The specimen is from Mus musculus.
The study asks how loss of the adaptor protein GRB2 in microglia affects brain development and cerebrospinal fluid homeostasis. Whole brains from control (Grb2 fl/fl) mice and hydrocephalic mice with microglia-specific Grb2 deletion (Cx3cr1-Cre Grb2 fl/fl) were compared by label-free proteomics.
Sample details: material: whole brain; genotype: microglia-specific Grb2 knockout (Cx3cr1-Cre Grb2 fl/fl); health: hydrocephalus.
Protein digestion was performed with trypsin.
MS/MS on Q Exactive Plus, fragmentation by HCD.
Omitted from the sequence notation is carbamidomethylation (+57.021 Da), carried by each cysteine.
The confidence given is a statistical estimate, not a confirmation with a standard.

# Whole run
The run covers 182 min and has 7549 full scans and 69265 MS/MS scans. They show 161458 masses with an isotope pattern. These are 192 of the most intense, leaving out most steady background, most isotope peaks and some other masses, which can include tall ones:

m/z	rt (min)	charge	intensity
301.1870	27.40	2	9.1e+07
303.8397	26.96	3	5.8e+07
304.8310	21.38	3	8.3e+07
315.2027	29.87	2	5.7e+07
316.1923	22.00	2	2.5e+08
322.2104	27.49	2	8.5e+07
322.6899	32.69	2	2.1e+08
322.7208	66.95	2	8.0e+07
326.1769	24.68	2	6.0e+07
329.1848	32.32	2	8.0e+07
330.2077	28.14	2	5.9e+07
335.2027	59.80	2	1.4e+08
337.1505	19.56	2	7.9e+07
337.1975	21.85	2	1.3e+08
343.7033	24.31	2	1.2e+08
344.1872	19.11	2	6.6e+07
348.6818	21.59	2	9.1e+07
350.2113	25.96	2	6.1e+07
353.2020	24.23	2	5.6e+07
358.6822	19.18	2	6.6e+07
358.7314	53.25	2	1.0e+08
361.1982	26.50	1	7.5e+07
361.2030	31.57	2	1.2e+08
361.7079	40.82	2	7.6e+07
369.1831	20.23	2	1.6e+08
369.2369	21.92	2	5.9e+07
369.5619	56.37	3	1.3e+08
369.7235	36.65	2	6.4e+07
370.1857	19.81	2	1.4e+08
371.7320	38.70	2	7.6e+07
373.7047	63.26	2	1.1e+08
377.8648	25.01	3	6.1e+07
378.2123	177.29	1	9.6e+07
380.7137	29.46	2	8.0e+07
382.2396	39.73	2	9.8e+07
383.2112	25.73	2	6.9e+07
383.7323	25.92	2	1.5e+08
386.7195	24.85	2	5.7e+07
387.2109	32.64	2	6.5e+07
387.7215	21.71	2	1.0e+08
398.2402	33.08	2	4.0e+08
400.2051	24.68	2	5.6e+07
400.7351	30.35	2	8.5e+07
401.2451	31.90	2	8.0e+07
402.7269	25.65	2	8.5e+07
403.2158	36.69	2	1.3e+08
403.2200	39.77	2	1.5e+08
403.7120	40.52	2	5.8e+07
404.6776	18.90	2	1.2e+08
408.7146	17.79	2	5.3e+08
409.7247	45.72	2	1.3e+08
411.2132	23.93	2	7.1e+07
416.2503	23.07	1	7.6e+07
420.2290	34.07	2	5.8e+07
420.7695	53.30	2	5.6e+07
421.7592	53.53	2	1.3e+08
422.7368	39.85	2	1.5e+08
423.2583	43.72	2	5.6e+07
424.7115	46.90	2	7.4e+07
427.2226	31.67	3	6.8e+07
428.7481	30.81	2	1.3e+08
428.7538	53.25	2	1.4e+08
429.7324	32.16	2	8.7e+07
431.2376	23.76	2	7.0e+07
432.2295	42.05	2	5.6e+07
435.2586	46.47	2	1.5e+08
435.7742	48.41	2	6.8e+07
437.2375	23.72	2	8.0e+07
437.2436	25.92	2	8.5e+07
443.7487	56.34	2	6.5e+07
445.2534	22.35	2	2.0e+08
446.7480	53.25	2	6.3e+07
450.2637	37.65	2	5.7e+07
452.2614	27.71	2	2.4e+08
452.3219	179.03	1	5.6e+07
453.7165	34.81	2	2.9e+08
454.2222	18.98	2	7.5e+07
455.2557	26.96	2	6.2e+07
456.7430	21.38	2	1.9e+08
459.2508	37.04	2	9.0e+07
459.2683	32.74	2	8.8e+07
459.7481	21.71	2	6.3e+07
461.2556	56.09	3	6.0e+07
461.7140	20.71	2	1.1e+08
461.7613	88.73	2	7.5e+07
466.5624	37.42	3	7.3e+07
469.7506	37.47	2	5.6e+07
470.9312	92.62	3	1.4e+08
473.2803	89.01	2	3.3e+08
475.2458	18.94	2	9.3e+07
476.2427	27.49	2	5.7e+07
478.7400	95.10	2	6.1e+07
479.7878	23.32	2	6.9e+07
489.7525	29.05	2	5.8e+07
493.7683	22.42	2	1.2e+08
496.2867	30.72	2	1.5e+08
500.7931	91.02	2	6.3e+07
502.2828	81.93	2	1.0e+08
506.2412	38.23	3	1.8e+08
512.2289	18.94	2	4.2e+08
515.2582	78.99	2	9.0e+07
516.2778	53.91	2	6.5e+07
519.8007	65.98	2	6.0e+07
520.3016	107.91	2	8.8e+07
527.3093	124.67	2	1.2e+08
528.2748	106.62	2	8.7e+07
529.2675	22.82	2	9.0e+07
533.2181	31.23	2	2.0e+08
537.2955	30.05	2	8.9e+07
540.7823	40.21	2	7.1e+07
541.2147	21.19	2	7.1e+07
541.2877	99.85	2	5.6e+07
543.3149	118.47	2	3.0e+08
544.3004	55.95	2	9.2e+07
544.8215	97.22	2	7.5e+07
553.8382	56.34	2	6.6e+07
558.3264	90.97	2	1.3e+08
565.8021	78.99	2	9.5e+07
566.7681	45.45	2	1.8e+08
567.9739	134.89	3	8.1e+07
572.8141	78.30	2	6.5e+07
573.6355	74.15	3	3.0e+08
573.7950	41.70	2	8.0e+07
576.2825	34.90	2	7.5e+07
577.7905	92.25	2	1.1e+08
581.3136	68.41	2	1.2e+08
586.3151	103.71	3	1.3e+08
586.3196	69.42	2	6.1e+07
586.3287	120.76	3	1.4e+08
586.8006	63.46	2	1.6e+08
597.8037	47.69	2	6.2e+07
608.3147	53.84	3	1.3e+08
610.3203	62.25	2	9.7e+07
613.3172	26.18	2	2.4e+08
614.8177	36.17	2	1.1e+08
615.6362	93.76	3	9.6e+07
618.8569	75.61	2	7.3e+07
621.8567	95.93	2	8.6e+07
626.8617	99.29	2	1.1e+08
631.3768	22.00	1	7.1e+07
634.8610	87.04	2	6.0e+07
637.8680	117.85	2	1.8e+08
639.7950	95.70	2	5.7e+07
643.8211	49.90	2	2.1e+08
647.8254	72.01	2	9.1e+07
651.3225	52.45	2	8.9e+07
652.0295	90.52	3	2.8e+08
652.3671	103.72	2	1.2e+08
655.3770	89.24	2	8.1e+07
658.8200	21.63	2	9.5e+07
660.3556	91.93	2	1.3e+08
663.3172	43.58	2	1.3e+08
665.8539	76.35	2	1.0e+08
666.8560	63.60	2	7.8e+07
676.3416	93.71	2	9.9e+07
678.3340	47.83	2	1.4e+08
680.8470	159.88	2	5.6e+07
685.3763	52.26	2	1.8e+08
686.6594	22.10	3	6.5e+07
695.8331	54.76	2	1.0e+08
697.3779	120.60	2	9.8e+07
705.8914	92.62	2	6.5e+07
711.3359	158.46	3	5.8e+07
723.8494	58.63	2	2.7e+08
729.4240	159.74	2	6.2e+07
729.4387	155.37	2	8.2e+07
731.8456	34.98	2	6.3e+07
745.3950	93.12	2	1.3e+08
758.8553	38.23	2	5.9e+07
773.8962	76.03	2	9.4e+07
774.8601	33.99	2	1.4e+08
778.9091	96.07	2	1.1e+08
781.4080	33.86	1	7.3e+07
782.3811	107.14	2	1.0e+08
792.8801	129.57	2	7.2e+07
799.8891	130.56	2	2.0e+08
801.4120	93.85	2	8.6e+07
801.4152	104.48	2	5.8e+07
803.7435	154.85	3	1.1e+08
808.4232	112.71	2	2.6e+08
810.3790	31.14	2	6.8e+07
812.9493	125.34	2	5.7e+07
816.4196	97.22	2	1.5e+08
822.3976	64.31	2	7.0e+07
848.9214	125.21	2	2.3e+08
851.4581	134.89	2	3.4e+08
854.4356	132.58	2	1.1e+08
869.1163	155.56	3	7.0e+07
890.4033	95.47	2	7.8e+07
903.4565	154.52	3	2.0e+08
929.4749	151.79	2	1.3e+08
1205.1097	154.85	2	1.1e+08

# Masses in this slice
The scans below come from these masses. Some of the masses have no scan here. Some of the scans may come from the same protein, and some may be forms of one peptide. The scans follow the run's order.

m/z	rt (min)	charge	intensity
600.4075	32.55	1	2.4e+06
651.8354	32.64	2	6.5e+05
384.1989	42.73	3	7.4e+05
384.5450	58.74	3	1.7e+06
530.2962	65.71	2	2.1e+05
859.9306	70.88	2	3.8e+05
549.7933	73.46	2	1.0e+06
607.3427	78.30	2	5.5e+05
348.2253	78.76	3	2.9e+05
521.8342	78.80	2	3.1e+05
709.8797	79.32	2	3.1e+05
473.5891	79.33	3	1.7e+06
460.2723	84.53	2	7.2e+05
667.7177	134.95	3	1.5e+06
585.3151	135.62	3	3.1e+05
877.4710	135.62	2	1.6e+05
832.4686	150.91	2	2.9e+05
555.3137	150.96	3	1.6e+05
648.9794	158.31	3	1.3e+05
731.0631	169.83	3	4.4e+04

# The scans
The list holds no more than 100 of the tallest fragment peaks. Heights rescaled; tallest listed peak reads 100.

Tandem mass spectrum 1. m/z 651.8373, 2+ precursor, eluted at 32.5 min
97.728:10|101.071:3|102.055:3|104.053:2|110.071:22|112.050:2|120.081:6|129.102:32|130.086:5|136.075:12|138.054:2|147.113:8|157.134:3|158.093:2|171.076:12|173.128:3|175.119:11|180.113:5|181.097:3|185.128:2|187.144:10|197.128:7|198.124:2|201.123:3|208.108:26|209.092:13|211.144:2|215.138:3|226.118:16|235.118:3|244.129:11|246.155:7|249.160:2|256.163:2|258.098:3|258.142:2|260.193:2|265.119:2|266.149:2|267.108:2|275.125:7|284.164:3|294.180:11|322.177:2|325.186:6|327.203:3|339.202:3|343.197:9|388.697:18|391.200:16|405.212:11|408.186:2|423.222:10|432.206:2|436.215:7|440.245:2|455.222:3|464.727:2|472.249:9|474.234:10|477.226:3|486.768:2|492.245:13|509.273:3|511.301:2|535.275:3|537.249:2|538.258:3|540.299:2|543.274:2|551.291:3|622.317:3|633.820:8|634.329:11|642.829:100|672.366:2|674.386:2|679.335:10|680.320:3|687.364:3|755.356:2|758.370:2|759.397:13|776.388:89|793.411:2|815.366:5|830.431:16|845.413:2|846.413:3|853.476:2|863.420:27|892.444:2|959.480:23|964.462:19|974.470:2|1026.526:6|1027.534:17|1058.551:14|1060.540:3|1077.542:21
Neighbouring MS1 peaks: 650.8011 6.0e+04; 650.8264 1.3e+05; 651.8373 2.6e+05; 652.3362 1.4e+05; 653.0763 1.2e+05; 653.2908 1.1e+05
Ranked matches:
#1 QPLTSPGSVSSSR | 0.99
Source protein: Dematin (Dmtn, Q9WV69)
Explained peaks: 175.119 y1 +R, 436.215 y4 +SSS, 535.275 y5 +V, 622.317 y6 +S, 679.335 y7 +G, 776.388 y8 +P, 388.697 y8^2, 863.420 y9 +S, 432.206 y9^2, 964.462 y10 +T, 1077.542 y11 +L, 226.118 b2 +QP, 339.202 b3 +L, 440.245 b4 +T, 158.093 y1-NH3, 758.370 y8-H2O, 845.413 y9-H2O, 1060.540 y11-NH3, 208.108 b2-H2O, 209.092 b2-NH3, 322.177 b3-NH3, 423.222 b4-NH3, 509.273 b5-H2O, 101.071 a1, 198.124 a2, 642.829 parent-H2O^2, 187.144 internal LT-CO, 197.128 internal LT-H2O, 211.144 internal PL, 215.138 internal LT, 244.129 internal GSV

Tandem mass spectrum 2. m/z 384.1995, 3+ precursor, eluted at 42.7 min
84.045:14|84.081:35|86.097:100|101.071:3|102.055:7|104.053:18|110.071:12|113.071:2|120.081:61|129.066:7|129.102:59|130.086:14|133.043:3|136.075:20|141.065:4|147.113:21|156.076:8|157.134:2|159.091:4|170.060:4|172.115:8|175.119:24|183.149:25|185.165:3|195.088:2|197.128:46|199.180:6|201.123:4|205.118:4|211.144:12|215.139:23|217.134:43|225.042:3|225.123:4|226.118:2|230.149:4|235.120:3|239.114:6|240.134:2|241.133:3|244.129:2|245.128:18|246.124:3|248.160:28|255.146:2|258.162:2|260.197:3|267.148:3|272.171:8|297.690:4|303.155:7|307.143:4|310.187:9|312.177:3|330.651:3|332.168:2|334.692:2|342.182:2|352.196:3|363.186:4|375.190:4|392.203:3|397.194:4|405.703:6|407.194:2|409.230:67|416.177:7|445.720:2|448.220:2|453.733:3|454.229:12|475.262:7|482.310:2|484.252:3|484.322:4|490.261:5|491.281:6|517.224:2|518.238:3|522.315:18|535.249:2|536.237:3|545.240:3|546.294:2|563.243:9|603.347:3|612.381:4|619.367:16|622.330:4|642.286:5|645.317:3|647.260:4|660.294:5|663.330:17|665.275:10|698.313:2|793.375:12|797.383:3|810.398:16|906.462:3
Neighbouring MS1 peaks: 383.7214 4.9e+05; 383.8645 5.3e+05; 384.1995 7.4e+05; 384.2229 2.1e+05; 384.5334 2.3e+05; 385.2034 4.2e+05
Ranked matches:
#1 MILKEEMEK | 0.95
Source protein: Dematin (Dmtn, Q9WV69)
Explained peaks: 147.113 y1 +K, 407.194 y3 +ME, 536.237 y4 +E, 665.275 y5 +E, 793.375 y6 +K, 397.194 y6^2, 906.462 y7 +L, 453.733 y7^2, 245.128 b2 +MI, 129.102 y1-H2O, 130.086 y1-NH3, 217.134 a2, 84.045 Imm-E-H2O, 84.081 Imm-K-NH3, 86.097 Imm-L/I, 102.055 Imm-E, 104.053 Imm-M
Likely also present: ELPFGDKDTK (3+, m/z 383.86): 248.160 y2, 363.186 y3, 491.281 y4, 663.330 y6, 810.398 y7

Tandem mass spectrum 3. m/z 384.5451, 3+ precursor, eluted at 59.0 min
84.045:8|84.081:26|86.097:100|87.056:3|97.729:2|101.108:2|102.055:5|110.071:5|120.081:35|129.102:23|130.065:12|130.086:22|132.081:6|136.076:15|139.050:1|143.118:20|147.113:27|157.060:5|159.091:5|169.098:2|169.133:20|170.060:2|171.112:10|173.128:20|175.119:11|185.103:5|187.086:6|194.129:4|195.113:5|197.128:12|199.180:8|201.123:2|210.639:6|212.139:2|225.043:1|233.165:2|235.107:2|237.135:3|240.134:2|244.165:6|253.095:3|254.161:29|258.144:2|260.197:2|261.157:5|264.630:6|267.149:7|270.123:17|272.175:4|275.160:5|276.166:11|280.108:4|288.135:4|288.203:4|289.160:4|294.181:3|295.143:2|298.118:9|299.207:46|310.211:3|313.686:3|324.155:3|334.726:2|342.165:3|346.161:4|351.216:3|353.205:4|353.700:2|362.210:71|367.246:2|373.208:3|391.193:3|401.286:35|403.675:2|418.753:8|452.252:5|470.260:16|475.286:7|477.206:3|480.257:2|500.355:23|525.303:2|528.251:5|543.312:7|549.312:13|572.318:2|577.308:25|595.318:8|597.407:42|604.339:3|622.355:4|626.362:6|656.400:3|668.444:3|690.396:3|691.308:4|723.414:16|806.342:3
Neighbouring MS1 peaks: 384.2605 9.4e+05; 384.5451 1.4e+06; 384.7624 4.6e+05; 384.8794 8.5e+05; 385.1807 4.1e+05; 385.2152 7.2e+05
Ranked matches:
#1 EWIPRPPEK | 0.99
Source protein: Platelet-activating factor acetylhydrolase IB subunit beta (Pafah1b1, P63005)
Explained peaks: 147.113 y1 +K, 373.208 y3 +PE, 470.260 y4 +P, 626.362 y5 +R, 313.686 y5^2, 723.414 y6 +P, 362.210 y6^2, 418.753 y7^2 +I, 129.102 y1-H2O, 130.086 y1-NH3, 258.144 y2-H2O, 452.252 y4-H2O, 353.205 y6-H2O^2, 353.700 y6-NH3^2, 298.118 b2-H2O, 102.055 a1, 288.135 a2, 324.155 internal PPE, 351.216 internal PRP, 367.246 internal IPR, 480.257 internal RPPE, 577.308 internal PRPPE, 84.045 Imm-E-H2O, 84.081 Imm-K-NH3, 86.097 Imm-L/I, 101.108 Imm-K, 159.091 Imm-W

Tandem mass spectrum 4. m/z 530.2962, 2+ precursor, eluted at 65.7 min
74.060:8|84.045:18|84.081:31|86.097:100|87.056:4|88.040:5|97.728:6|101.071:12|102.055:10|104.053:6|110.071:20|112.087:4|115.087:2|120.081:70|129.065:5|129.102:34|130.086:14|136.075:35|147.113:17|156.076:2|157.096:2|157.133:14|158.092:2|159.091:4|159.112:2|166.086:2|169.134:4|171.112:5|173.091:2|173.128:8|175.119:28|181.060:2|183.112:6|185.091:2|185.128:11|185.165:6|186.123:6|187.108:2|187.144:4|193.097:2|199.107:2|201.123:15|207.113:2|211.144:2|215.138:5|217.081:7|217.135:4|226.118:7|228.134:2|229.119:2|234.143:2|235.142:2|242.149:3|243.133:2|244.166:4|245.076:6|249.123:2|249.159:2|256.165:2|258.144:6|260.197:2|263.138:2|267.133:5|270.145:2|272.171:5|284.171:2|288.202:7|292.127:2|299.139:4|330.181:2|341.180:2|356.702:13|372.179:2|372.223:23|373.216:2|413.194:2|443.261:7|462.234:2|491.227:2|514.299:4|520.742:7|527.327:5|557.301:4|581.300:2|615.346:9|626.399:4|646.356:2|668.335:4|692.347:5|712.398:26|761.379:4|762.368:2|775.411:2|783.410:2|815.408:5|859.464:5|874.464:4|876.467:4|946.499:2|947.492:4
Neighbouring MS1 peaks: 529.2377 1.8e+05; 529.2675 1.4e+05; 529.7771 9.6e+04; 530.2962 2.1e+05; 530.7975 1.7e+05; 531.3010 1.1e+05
Ranked matches:
#1 ISFPTAAPQK | 0.99
Source protein: Protein unc-13 homolog A (Unc13a, Q4KUS2)
Explained peaks: 147.113 y1 +K, 372.223 y3 +PQ, 443.261 y4 +A, 514.299 y5 +A, 615.346 y6 +T, 712.398 y7 +P, 356.702 y7^2, 859.464 y8 +F, 946.499 y9 +S, 201.123 b2 +IS, 129.102 y1-H2O, 130.086 y1-NH3, 258.144 y2-NH3, 183.112 b2-H2O, 330.181 b3-H2O, 173.128 a2, 171.112 internal PT-CO, 173.091 internal TA, 199.107 internal PT, 226.118 internal PQ, 270.145 internal PTA, 341.180 internal PTAA, 74.060 Imm-T, 84.045 Imm-Q-NH3, 84.081 Imm-K-NH3, 86.097 Imm-L/I, 101.071 Imm-Q, 120.081 Imm-F

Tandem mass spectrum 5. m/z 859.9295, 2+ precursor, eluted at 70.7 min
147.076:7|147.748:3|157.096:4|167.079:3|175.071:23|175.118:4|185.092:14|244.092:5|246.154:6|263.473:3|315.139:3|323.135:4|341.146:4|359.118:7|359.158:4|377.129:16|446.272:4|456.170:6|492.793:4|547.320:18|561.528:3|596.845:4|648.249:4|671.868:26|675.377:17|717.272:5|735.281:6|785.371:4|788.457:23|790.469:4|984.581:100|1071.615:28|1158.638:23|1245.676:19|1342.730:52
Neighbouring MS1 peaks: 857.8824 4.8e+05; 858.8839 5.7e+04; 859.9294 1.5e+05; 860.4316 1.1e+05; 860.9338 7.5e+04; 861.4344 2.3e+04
Ranked matches:
#1 SSSDPSSSPVLQTSLAR | 0.99
Source protein: Importin-4 (Ipo4, Q8VI75)
Explained peaks: 175.118 y1 +R, 246.154 y2 +A, 446.272 y4 +SL, 547.320 y5 +T, 675.377 y6 +Q, 788.457 y7 +L, 984.581 y9 +PV, 492.793 y9^2, 1071.615 y10 +S, 1158.638 y11 +S, 1245.676 y12 +S, 1342.730 y13 +P, 671.868 y13^2, 175.071 b2 +SS, 377.129 b4 +SD, 648.249 b7 +PSS, 735.281 b8 +S, 244.092 b3-H2O, 359.118 b4-H2O, 456.170 b5-H2O, 717.272 b8-H2O, 147.076 a2, 157.096 internal PS-CO, 167.079 internal PS-H2O, 185.092 internal PS, 359.158 internal PSSS

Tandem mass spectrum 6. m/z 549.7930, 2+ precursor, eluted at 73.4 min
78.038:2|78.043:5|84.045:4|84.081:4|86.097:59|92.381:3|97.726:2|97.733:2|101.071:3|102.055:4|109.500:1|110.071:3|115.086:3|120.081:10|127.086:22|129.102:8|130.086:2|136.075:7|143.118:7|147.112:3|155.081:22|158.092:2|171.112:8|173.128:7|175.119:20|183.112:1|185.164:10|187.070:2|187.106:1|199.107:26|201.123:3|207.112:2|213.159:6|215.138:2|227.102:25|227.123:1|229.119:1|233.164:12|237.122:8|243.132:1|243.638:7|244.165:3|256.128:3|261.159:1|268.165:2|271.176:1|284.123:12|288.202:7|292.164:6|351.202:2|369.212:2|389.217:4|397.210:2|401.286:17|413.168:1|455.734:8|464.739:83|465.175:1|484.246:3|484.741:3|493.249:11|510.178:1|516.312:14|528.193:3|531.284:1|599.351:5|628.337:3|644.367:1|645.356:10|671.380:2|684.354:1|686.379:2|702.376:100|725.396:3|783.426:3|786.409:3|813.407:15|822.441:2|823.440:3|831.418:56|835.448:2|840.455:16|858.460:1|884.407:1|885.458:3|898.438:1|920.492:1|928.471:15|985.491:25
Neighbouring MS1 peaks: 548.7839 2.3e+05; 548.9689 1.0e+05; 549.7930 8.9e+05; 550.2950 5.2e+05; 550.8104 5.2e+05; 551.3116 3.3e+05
Ranked matches:
#1 LGPEGEDLIR | 0.99
Source protein: Neutral amino acid transporter A (Slc1a4, O35874)
Explained peaks: 175.119 y1 +R, 288.202 y2 +I, 401.286 y3 +L, 516.312 y4 +D, 645.356 y5 +E, 702.376 y6 +G, 831.418 y7 +E, 928.471 y8 +P, 464.739 y8^2, 985.491 y9 +G, 493.249 y9^2, 171.112 b2 +LG, 268.165 b3 +P, 397.210 b4 +E, 158.092 y1-NH3, 271.176 y2-NH3, 813.407 y7-H2O, 455.734 y8-H2O^2, 484.246 y9-H2O^2, 484.741 y9-NH3^2, 143.118 a2, 369.212 a4, 127.086 internal GP-CO, 155.081 internal GP, 187.070 internal EG, 199.107 internal PE-CO, 201.123 internal DL-CO, 227.102 internal PE, 229.119 internal DL, 284.123 internal GPE, 413.168 internal PEGE, 528.193 internal PEGED, 84.045 Imm-E-H2O, 86.097 Imm-L/I, 102.055 Imm-E

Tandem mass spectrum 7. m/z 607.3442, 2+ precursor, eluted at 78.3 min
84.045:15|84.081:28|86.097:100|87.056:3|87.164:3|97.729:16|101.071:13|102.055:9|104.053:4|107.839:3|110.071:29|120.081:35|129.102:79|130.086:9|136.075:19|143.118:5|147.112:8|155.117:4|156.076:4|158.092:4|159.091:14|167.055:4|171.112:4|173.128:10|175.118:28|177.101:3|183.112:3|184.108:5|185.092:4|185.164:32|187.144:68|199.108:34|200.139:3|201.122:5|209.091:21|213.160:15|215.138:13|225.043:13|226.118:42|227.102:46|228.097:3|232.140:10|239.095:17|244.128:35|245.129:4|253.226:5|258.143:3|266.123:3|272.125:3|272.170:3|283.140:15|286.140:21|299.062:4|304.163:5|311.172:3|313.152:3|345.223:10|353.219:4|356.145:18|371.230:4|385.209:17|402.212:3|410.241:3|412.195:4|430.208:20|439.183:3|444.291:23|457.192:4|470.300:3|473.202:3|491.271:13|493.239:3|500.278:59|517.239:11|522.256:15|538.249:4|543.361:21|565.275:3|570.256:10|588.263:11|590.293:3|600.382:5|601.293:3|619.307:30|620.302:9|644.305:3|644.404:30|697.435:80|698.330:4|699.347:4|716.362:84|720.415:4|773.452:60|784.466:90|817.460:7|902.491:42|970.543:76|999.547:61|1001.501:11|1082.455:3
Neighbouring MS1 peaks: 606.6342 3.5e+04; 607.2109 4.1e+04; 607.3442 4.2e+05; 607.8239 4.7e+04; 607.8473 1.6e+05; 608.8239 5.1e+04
Ranked matches:
#1 TLPEETVVIGR | 0.99
Source protein: F-box only protein 6 (Fbxo6, Q9QZN4)
Explained peaks: 175.118 y1 +R, 232.140 y2 +G, 345.223 y3 +I, 444.291 y4 +V, 543.361 y5 +V, 644.404 y6 +T, 773.452 y7 +E, 902.491 y8 +E, 999.547 y9 +P, 500.278 y9^2, 215.138 b2 +TL, 158.092 y1-NH3, 491.271 y9-H2O^2, 187.144 a2, 356.145 internal PEE, 457.192 internal PEET, 84.045 Imm-E-H2O, 86.097 Imm-L/I, 102.055 Imm-E

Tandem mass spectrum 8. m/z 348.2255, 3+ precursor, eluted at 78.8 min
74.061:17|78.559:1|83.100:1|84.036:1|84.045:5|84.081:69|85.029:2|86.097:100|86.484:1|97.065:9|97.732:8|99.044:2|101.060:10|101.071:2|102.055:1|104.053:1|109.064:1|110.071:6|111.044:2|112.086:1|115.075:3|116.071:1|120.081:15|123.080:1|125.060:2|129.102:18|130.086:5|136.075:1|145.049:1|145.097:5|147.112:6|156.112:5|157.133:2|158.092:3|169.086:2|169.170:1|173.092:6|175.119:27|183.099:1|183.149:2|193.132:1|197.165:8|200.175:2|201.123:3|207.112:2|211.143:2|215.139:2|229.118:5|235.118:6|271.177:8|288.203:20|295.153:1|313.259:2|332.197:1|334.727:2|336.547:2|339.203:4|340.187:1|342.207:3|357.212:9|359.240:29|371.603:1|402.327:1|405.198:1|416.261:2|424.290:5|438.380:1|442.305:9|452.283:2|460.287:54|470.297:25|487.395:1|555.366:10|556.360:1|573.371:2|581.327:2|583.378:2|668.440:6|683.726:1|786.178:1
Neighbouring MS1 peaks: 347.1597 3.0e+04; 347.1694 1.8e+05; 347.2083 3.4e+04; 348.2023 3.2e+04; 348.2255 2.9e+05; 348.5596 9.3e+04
Ranked matches:
#1 KVEILTALR | 0.99
Source protein: Protein LZIC (Lzic, Q8K3C3)
Explained peaks: 175.119 y1 +R, 288.203 y2 +L, 359.240 y3 +A, 460.287 y4 +T, 573.371 y5 +L, 357.212 b3 +KVE, 470.297 b4 +I, 583.378 b5 +L, 158.092 y1-NH3, 271.177 y2-NH3, 668.440 y6-H2O, 334.727 y6-H2O^2, 211.143 b2-NH3, 339.203 b3-H2O, 340.187 b3-NH3, 452.283 b4-H2O, 200.175 a2, 442.305 a4, 145.097 internal TA-CO, 173.092 internal TA, 201.123 internal VE-CO, 215.139 internal LT, 229.118 internal VE, 74.061 Imm-T, 84.045 Imm-E-H2O, 84.081 Imm-K-NH3, 86.097 Imm-L/I, 102.055 Imm-E, 112.086 Imm-R-NH3

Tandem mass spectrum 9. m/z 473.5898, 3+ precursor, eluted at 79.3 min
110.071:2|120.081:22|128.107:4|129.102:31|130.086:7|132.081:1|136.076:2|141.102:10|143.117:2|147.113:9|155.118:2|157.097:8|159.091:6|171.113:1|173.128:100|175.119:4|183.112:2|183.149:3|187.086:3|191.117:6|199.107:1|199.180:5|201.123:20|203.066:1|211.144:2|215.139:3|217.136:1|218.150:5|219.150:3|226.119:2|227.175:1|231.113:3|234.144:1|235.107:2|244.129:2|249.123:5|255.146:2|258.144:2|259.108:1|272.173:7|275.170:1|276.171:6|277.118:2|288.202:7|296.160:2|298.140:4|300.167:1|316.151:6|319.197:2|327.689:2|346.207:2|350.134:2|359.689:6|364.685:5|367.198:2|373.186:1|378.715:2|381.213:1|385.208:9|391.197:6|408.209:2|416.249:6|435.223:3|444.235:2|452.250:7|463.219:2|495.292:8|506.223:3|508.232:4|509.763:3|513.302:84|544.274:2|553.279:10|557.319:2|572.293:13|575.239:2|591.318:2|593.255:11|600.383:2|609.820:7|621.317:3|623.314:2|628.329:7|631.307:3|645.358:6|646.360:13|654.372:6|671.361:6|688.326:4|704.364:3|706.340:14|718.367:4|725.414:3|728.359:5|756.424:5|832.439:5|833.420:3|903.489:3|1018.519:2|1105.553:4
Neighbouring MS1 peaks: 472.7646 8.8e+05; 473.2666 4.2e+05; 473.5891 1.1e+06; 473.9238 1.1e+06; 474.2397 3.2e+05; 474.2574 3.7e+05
Ranked matches:
#1 SLISDFKDPPTAK | 0.99
Source protein: Syntaxin-binding protein 1 (Stxbp1, O08599)
Explained peaks: 147.113 y1 +K, 218.150 y2 +A, 319.197 y3 +T, 416.249 y4 +P, 513.302 y5 +P, 628.329 y6 +D, 756.424 y7 +K, 378.715 y7^2, 903.489 y8 +F, 452.250 y8^2, 1018.519 y9 +D, 509.763 y9^2, 1105.553 y10 +S, 553.279 y10^2, 609.820 y11^2 +I, 201.123 b2 +SL, 129.102 y1-H2O, 130.086 y1-NH3, 495.292 y5-H2O, 544.274 y10-H2O^2, 183.112 b2-H2O, 173.128 a2, 171.113 internal PT-CO, 199.107 internal PT, 199.180 internal LI-CO, 203.066 internal SD, 227.175 internal LI, 244.129 internal KD, 276.171 internal FK, 296.160 internal PPT, 298.140 internal ISD-H2O, 316.151 internal ISD, 350.134 internal SDF, 367.198 internal PPTA, 391.197 internal DFK, 463.219 internal ISDF, 506.223 internal DFKD, 120.081 Imm-F

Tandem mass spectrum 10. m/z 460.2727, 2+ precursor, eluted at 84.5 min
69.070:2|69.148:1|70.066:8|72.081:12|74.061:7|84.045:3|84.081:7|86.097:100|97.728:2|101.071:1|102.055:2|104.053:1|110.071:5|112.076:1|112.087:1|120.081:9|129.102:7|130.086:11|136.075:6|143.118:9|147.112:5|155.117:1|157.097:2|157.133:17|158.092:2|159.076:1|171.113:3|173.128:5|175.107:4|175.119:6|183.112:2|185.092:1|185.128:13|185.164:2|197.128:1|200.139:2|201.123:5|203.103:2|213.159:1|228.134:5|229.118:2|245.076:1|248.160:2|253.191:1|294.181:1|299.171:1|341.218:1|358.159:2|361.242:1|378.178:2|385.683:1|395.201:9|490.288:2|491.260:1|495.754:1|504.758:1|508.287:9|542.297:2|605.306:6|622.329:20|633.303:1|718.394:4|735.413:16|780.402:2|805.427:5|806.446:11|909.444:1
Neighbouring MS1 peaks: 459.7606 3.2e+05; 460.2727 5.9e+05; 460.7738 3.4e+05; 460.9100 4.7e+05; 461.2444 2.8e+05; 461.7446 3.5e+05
Ranked matches:
#1 LAINLGYR | 0.99
Source protein: 1,5-anhydro-D-fructose reductase (Akr1e2, Q9DCT1)
Explained peaks: 175.119 y1 +R, 395.201 y3 +GY, 508.287 y4 +L, 622.329 y5 +N, 735.413 y6 +I, 806.446 y7 +A, 185.128 b2 +LA, 158.092 y1-NH3, 378.178 y3-NH3, 491.260 y4-NH3, 605.306 y5-NH3, 157.133 a2, 143.118 internal LG-CO, 171.113 internal LG, 200.139 internal IN-CO, 228.134 internal IN, 299.171 internal AIN, 341.218 internal INL, 86.097 Imm-L/I, 112.087 Imm-R-NH3, 136.075 Imm-Y

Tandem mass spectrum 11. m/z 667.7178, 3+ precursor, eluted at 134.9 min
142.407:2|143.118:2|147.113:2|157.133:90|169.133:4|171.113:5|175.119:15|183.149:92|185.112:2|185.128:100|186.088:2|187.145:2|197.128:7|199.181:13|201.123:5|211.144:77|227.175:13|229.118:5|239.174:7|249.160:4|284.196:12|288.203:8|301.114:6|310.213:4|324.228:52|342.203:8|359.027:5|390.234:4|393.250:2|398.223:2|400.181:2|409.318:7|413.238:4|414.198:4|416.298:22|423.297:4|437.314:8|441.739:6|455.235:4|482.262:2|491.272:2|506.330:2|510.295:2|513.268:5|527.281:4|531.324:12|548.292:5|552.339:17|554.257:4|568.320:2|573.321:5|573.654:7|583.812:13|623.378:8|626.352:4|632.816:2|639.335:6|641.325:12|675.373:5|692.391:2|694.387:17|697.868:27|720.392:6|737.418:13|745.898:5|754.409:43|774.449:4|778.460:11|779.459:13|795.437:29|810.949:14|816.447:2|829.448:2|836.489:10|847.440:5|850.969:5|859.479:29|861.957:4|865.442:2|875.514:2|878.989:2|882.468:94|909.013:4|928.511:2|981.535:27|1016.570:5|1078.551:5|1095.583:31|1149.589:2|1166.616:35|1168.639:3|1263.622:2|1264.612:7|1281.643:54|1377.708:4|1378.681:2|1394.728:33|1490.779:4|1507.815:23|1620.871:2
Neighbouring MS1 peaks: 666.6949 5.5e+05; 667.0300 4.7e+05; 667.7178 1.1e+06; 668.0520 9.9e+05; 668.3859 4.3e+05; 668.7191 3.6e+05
Ranked matches:
#1 AIVPILLDANVSTYDKIR | 0.99
Source protein: Syntaxin-binding protein 1 (Stxbp1, O08599)
Explained peaks: 175.119 y1 +R, 288.203 y2 +I, 416.298 y3 +K, 531.324 y4 +D, 694.387 y5 +Y, 795.437 y6 +T, 398.223 y6^2, 882.468 y7 +S, 441.739 y7^2, 981.535 y8 +V, 491.272 y8^2, 1095.583 y9 +N, 548.292 y9^2, 1166.616 y10 +A, 583.812 y10^2, 1281.643 y11 +D, 641.325 y11^2, 1394.728 y12 +L, 697.868 y12^2, 1507.815 y13 +L, 754.409 y13^2, 810.949 y14^2 +I, 859.479 y15^2 +P, 573.321 y15^3, 909.013 y16^2 +V, 185.128 b2 +AI, 284.196 b3 +V, 865.442 y7-NH3, 482.262 y8-H2O^2, 1078.551 y9-NH3, 1149.589 y10-NH3, 1263.622 y11-H2O, 1264.612 y11-NH3, 632.816 y11-NH3^2, 1377.708 y12-NH3, 1490.779 y13-NH3, 745.898 y13-NH3^2, 850.969 y15-NH3^2, 157.133 a2, 169.133 internal VP-CO, 183.149 internal PI-CO, 186.088 internal AN, 197.128 internal VP, 199.181 internal IL-CO, 201.123 internal LD-CO, 211.144 internal PI, 227.175 internal IL, 229.118 internal LD, 301.114 internal DAN, 310.213 internal IVP, 324.228 internal PIL, 342.203 internal LLD, 400.181 internal DANV, 413.238 internal LLDA, 414.198 internal LDAN, 423.297 internal IVPI, 437.314 internal PILL, 552.339 internal PILLD, 623.378 internal PILLDA, 573.654 y15^3 M+1

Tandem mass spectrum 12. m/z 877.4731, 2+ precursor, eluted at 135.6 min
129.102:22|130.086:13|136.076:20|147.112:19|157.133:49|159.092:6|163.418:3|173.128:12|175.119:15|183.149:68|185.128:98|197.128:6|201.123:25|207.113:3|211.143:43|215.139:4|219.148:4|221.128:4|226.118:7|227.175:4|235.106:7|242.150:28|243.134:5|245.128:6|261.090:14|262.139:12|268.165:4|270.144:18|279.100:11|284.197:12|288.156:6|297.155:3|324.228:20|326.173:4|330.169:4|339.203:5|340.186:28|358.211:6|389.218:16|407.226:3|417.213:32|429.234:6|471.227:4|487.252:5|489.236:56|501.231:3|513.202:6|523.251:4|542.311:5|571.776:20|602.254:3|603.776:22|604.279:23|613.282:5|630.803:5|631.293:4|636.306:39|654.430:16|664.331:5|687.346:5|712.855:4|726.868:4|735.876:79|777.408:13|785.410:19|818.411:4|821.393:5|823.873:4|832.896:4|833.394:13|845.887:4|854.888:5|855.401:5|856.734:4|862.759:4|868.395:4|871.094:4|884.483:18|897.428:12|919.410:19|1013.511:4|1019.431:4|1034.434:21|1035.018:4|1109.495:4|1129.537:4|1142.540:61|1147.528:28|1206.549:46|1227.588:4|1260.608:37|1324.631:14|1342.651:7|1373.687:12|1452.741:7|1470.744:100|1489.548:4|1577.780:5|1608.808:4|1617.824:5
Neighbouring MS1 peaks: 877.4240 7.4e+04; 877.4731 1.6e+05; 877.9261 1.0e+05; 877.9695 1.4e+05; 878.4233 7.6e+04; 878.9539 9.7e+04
Compared with scan 11, the neutral mass is about 247.20 Da lighter. Shared peaks include that scan's b2 and b3. Shifted by that mass, divided by the ion's charge: scan 11's y11 to 1034.434 (y9 here), y12 to 1147.528 (y10 here), y13 to 1260.608 (y11 here), y13^2 to 630.803 (y11^2 here), y14^2 to 687.346 (y12^2 here).
Ranked matches:
#1 AIVPILLDANVSTYDK, carrying a sodium ion in place of a proton (+21.982 Da) at an undetermined site | 0.90
Source protein: Syntaxin-binding protein 1 (Stxbp1, O08599)
Explained peaks: 147.112 y1 +K, 262.139 y2 +D, 613.282 y5 +STY, 897.428 y8 +ANV, 1034.434 y9 +D[+21.9819], 1147.528 y10 +L, 1260.608 y11 +L, 630.803 y11^2, 1373.687 y12 +I, 687.346 y12^2, 1470.744 y13 +P, 735.876 y13^2, 785.410 y14^2 +V, 185.128 b2 +AI, 284.197 b3 +V, 129.102 y1-H2O, 130.086 y1-NH3, 1452.741 y13-H2O, 726.868 y13-H2O^2, 157.133 a2, 270.144 internal VST-H2O, 288.156 internal VST, 324.228 internal PIL, 136.076 Imm-Y

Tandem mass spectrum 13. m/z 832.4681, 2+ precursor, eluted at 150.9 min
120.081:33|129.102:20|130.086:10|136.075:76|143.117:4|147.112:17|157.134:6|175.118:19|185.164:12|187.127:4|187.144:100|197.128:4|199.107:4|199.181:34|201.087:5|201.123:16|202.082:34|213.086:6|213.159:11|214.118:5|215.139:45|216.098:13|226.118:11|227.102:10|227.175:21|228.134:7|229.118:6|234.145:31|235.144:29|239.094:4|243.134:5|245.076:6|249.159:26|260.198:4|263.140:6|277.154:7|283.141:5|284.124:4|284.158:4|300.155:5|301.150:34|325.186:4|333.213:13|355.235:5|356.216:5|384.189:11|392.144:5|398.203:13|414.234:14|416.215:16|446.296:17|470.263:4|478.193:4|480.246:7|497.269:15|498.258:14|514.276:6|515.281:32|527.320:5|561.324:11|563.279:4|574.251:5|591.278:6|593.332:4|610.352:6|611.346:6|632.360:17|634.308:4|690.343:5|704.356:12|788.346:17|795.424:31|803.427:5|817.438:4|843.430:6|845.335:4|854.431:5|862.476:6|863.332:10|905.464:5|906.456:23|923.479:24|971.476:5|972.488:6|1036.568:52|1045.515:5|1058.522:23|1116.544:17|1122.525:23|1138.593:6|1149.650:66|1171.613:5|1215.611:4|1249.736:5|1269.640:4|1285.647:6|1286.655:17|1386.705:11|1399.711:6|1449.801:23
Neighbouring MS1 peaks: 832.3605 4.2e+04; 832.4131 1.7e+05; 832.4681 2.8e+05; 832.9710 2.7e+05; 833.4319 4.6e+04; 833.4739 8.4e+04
Ranked matches:
#1 TISNVLLQYADIVSK | 0.99
Source protein: Protein unc-13 homolog A (Unc13a, Q4KUS2)
Explained peaks: 147.112 y1 +K, 234.145 y2 +S, 333.213 y3 +V, 446.296 y4 +I, 561.324 y5 +D, 632.360 y6 +A, 795.424 y7 +Y, 923.479 y8 +Q, 1036.568 y9 +L, 1149.650 y10 +L, 1449.801 y13 +SNV, 215.139 b2 +TI, 416.215 b4 +SN, 515.281 b5 +V, 129.102 y1-H2O, 130.086 y1-NH3, 905.464 y8-H2O, 906.456 y8-NH3, 197.128 b2-H2O, 284.158 b3-H2O, 398.203 b4-H2O, 497.269 b5-H2O, 498.258 b5-NH3, 610.352 b6-H2O, 187.144 a2, 185.164 internal VL-CO, 201.123 internal IS, 202.082 internal SN, 213.159 internal VL, 214.118 internal NV, 229.118 internal DI, 283.141 internal SNV-H2O, 300.155 internal ADI, 301.150 internal SNV, 355.235 internal LLQ, 414.234 internal ISNV, 478.193 internal QYAD, 136.075 Imm-Y
Likely also present: LLEVSDDPQVLAVAAHDVGEYVR (3+, m/z 832.43): 175.118 y1, 227.175 b2, 356.216 b3, 1116.544 y10, 1215.611 y11, 1286.655 y12

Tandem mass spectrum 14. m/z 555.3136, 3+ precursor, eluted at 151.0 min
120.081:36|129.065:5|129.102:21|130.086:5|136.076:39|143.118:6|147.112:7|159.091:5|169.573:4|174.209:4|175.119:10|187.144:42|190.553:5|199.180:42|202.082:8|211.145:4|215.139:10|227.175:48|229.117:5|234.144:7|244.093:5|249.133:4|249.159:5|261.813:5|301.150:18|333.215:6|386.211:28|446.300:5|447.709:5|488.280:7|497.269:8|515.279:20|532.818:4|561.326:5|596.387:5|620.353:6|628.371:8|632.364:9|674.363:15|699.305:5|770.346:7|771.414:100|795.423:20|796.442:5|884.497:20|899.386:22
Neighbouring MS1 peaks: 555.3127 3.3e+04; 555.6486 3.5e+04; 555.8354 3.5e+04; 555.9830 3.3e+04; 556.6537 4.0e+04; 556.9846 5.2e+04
The same neutral mass as scan 13, at another charge and at about the same time. Shared peaks include that scan's b5, y1, y2, y3, y4, y5, y6 and y7.
Ranked matches:
#1 TISNVLLQYADIVSK | 0.99
Source protein: Protein unc-13 homolog A (Unc13a, Q4KUS2)
Explained peaks: 147.112 y1 +K, 234.144 y2 +S, 333.215 y3 +V, 446.300 y4 +I, 561.326 y5 +D, 632.364 y6 +A, 795.423 y7 +Y, 215.139 b2 +TI, 515.279 b5 +SNV, 628.371 b6 +L, 129.102 y1-H2O, 130.086 y1-NH3, 497.269 b5-H2O, 187.144 a2, 301.150 internal SNV, 136.076 Imm-Y
Likely also present: LLLPWLEAR (2+, m/z 555.84): 175.119 y1, 227.175 b2, 488.280 y4, 674.363 y5, 771.414 y6, 884.497 y7

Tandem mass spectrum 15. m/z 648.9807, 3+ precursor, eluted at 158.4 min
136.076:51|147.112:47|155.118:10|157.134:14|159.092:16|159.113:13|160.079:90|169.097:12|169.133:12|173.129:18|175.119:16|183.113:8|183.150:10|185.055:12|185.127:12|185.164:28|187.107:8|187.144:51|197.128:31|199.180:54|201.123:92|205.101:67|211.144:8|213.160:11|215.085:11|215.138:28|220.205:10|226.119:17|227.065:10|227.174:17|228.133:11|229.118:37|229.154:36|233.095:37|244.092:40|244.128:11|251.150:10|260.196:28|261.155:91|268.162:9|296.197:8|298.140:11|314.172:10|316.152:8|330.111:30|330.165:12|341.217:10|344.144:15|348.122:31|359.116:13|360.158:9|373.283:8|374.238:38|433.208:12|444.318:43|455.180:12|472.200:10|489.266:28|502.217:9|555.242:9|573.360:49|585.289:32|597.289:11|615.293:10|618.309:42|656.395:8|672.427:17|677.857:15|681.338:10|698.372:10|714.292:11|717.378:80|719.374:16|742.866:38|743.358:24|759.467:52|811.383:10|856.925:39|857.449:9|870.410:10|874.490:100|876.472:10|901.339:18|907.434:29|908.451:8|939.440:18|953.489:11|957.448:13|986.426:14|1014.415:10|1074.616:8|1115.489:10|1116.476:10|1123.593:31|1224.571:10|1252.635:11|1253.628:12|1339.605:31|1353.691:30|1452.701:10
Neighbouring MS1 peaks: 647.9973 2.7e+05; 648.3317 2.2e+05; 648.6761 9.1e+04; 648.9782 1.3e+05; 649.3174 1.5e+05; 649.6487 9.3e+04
Ranked matches:
#1 MTDIMTEGITIVEDINK with a sodium ion in place of a proton (+21.982 Da); the site is not settled | 0.90
Source protein: Syntaxin-binding protein 1 (Stxbp1, O08599)
Explained peaks: 147.112 y1 +K, 261.155 y2 +N, 374.238 y3 +I, 489.266 y4 +D, 618.309 y5 +E, 717.378 y6 +V, 1252.635 y11, 1353.691 y12 +T, 742.866 y13^2 +M, 856.925 y15^2 +DI, 907.434 y16^2 +T, 233.095 b2 +MT, 348.122 b3 +D, 901.339 b8, 1014.415 b9 +I, 244.128 y2-NH3, 215.085 b2-H2O, 330.111 b3-H2O, 205.101 a2, 986.426 a9, 330.165 internal TDI, 344.144 internal VED, 360.158 internal DIM, 472.200 internal EDIN, 1253.628 y11 M+1

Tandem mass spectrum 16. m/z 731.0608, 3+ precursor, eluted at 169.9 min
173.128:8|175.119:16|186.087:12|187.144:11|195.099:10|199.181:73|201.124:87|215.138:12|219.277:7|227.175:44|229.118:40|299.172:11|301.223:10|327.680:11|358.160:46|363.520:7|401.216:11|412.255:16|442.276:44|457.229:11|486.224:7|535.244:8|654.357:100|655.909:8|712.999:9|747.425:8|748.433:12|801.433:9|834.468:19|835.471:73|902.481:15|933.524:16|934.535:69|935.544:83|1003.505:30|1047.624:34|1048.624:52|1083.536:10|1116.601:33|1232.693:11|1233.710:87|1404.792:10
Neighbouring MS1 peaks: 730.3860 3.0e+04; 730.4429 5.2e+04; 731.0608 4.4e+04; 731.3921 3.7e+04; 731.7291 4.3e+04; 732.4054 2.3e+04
Ranked matches:
#1 DLEVYLQTLLTTFPDVAPR | 0.99
Source protein: Nischarin (Nisch, Q80TM9)
Explained peaks: 175.119 y1 +R, 442.276 y4 +VAP, 654.357 y6 +PD, 327.680 y6^2, 801.433 y7 +F, 401.216 y7^2, 902.481 y8 +T, 1116.601 y10 +LT, 229.118 b2 +DL, 358.160 b3 +E, 457.229 b4 +V, 201.124 a2

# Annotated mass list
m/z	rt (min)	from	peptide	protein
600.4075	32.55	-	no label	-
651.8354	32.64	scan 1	QPLTSPGSVSSSR	Dmtn
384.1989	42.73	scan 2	MILKEEMEK	Dmtn
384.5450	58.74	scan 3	EWIPRPPEK	Pafah1b1
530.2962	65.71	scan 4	ISFPTAAPQK	Unc13a
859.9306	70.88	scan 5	SSSDPSSSPVLQTSLAR	Ipo4
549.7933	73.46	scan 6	LGPEGEDLIR	Slc1a4
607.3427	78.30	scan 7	TLPEETVVIGR	Fbxo6
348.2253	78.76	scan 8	KVEILTALR	Lzic
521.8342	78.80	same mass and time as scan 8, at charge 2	KVEILTALR	Lzic
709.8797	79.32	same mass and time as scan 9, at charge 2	SLISDFKDPPTAK	Stxbp1
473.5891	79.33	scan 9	SLISDFKDPPTAK	Stxbp1
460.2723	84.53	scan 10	LAINLGYR	Akr1e2
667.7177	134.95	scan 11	AIVPILLDANVSTYDKIR	Stxbp1
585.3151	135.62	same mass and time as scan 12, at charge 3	AIVPILLDANVSTYDK and a sodium ion in place of a proton (+21.982 Da), position not fixed by the fragments	Stxbp1
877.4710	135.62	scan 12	AIVPILLDANVSTYDK with a sodium ion in place of a proton (+21.982 Da) (unlocalised)	Stxbp1
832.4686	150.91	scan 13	TISNVLLQYADIVSK	Unc13a
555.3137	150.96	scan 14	TISNVLLQYADIVSK	Unc13a
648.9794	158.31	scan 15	MTDIMTEGITIVEDINK with a sodium ion in place of a proton (+21.982 Da) (unlocalised)	Stxbp1
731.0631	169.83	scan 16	DLEVYLQTLLTTFPDVAPR	Nisch

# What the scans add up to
- Scans 1 and 2: 2 peptides of Dematin (Dmtn, Q9WV69). These scans cover residues 7-19 and 251-259 of its 405 residues.
- Scans 4, 13 and 14: 2 peptides of Protein unc-13 homolog A (Unc13a, Q4KUS2). These scans cover residues 384-393 and 1233-1247 of its 1712 residues.
- Scans 9, 11, 12 and 15: 4 peptides of Syntaxin-binding protein 1 (Stxbp1, O08599). These scans cover residues 47-63, 86-98 and 389-406 of its 594 residues.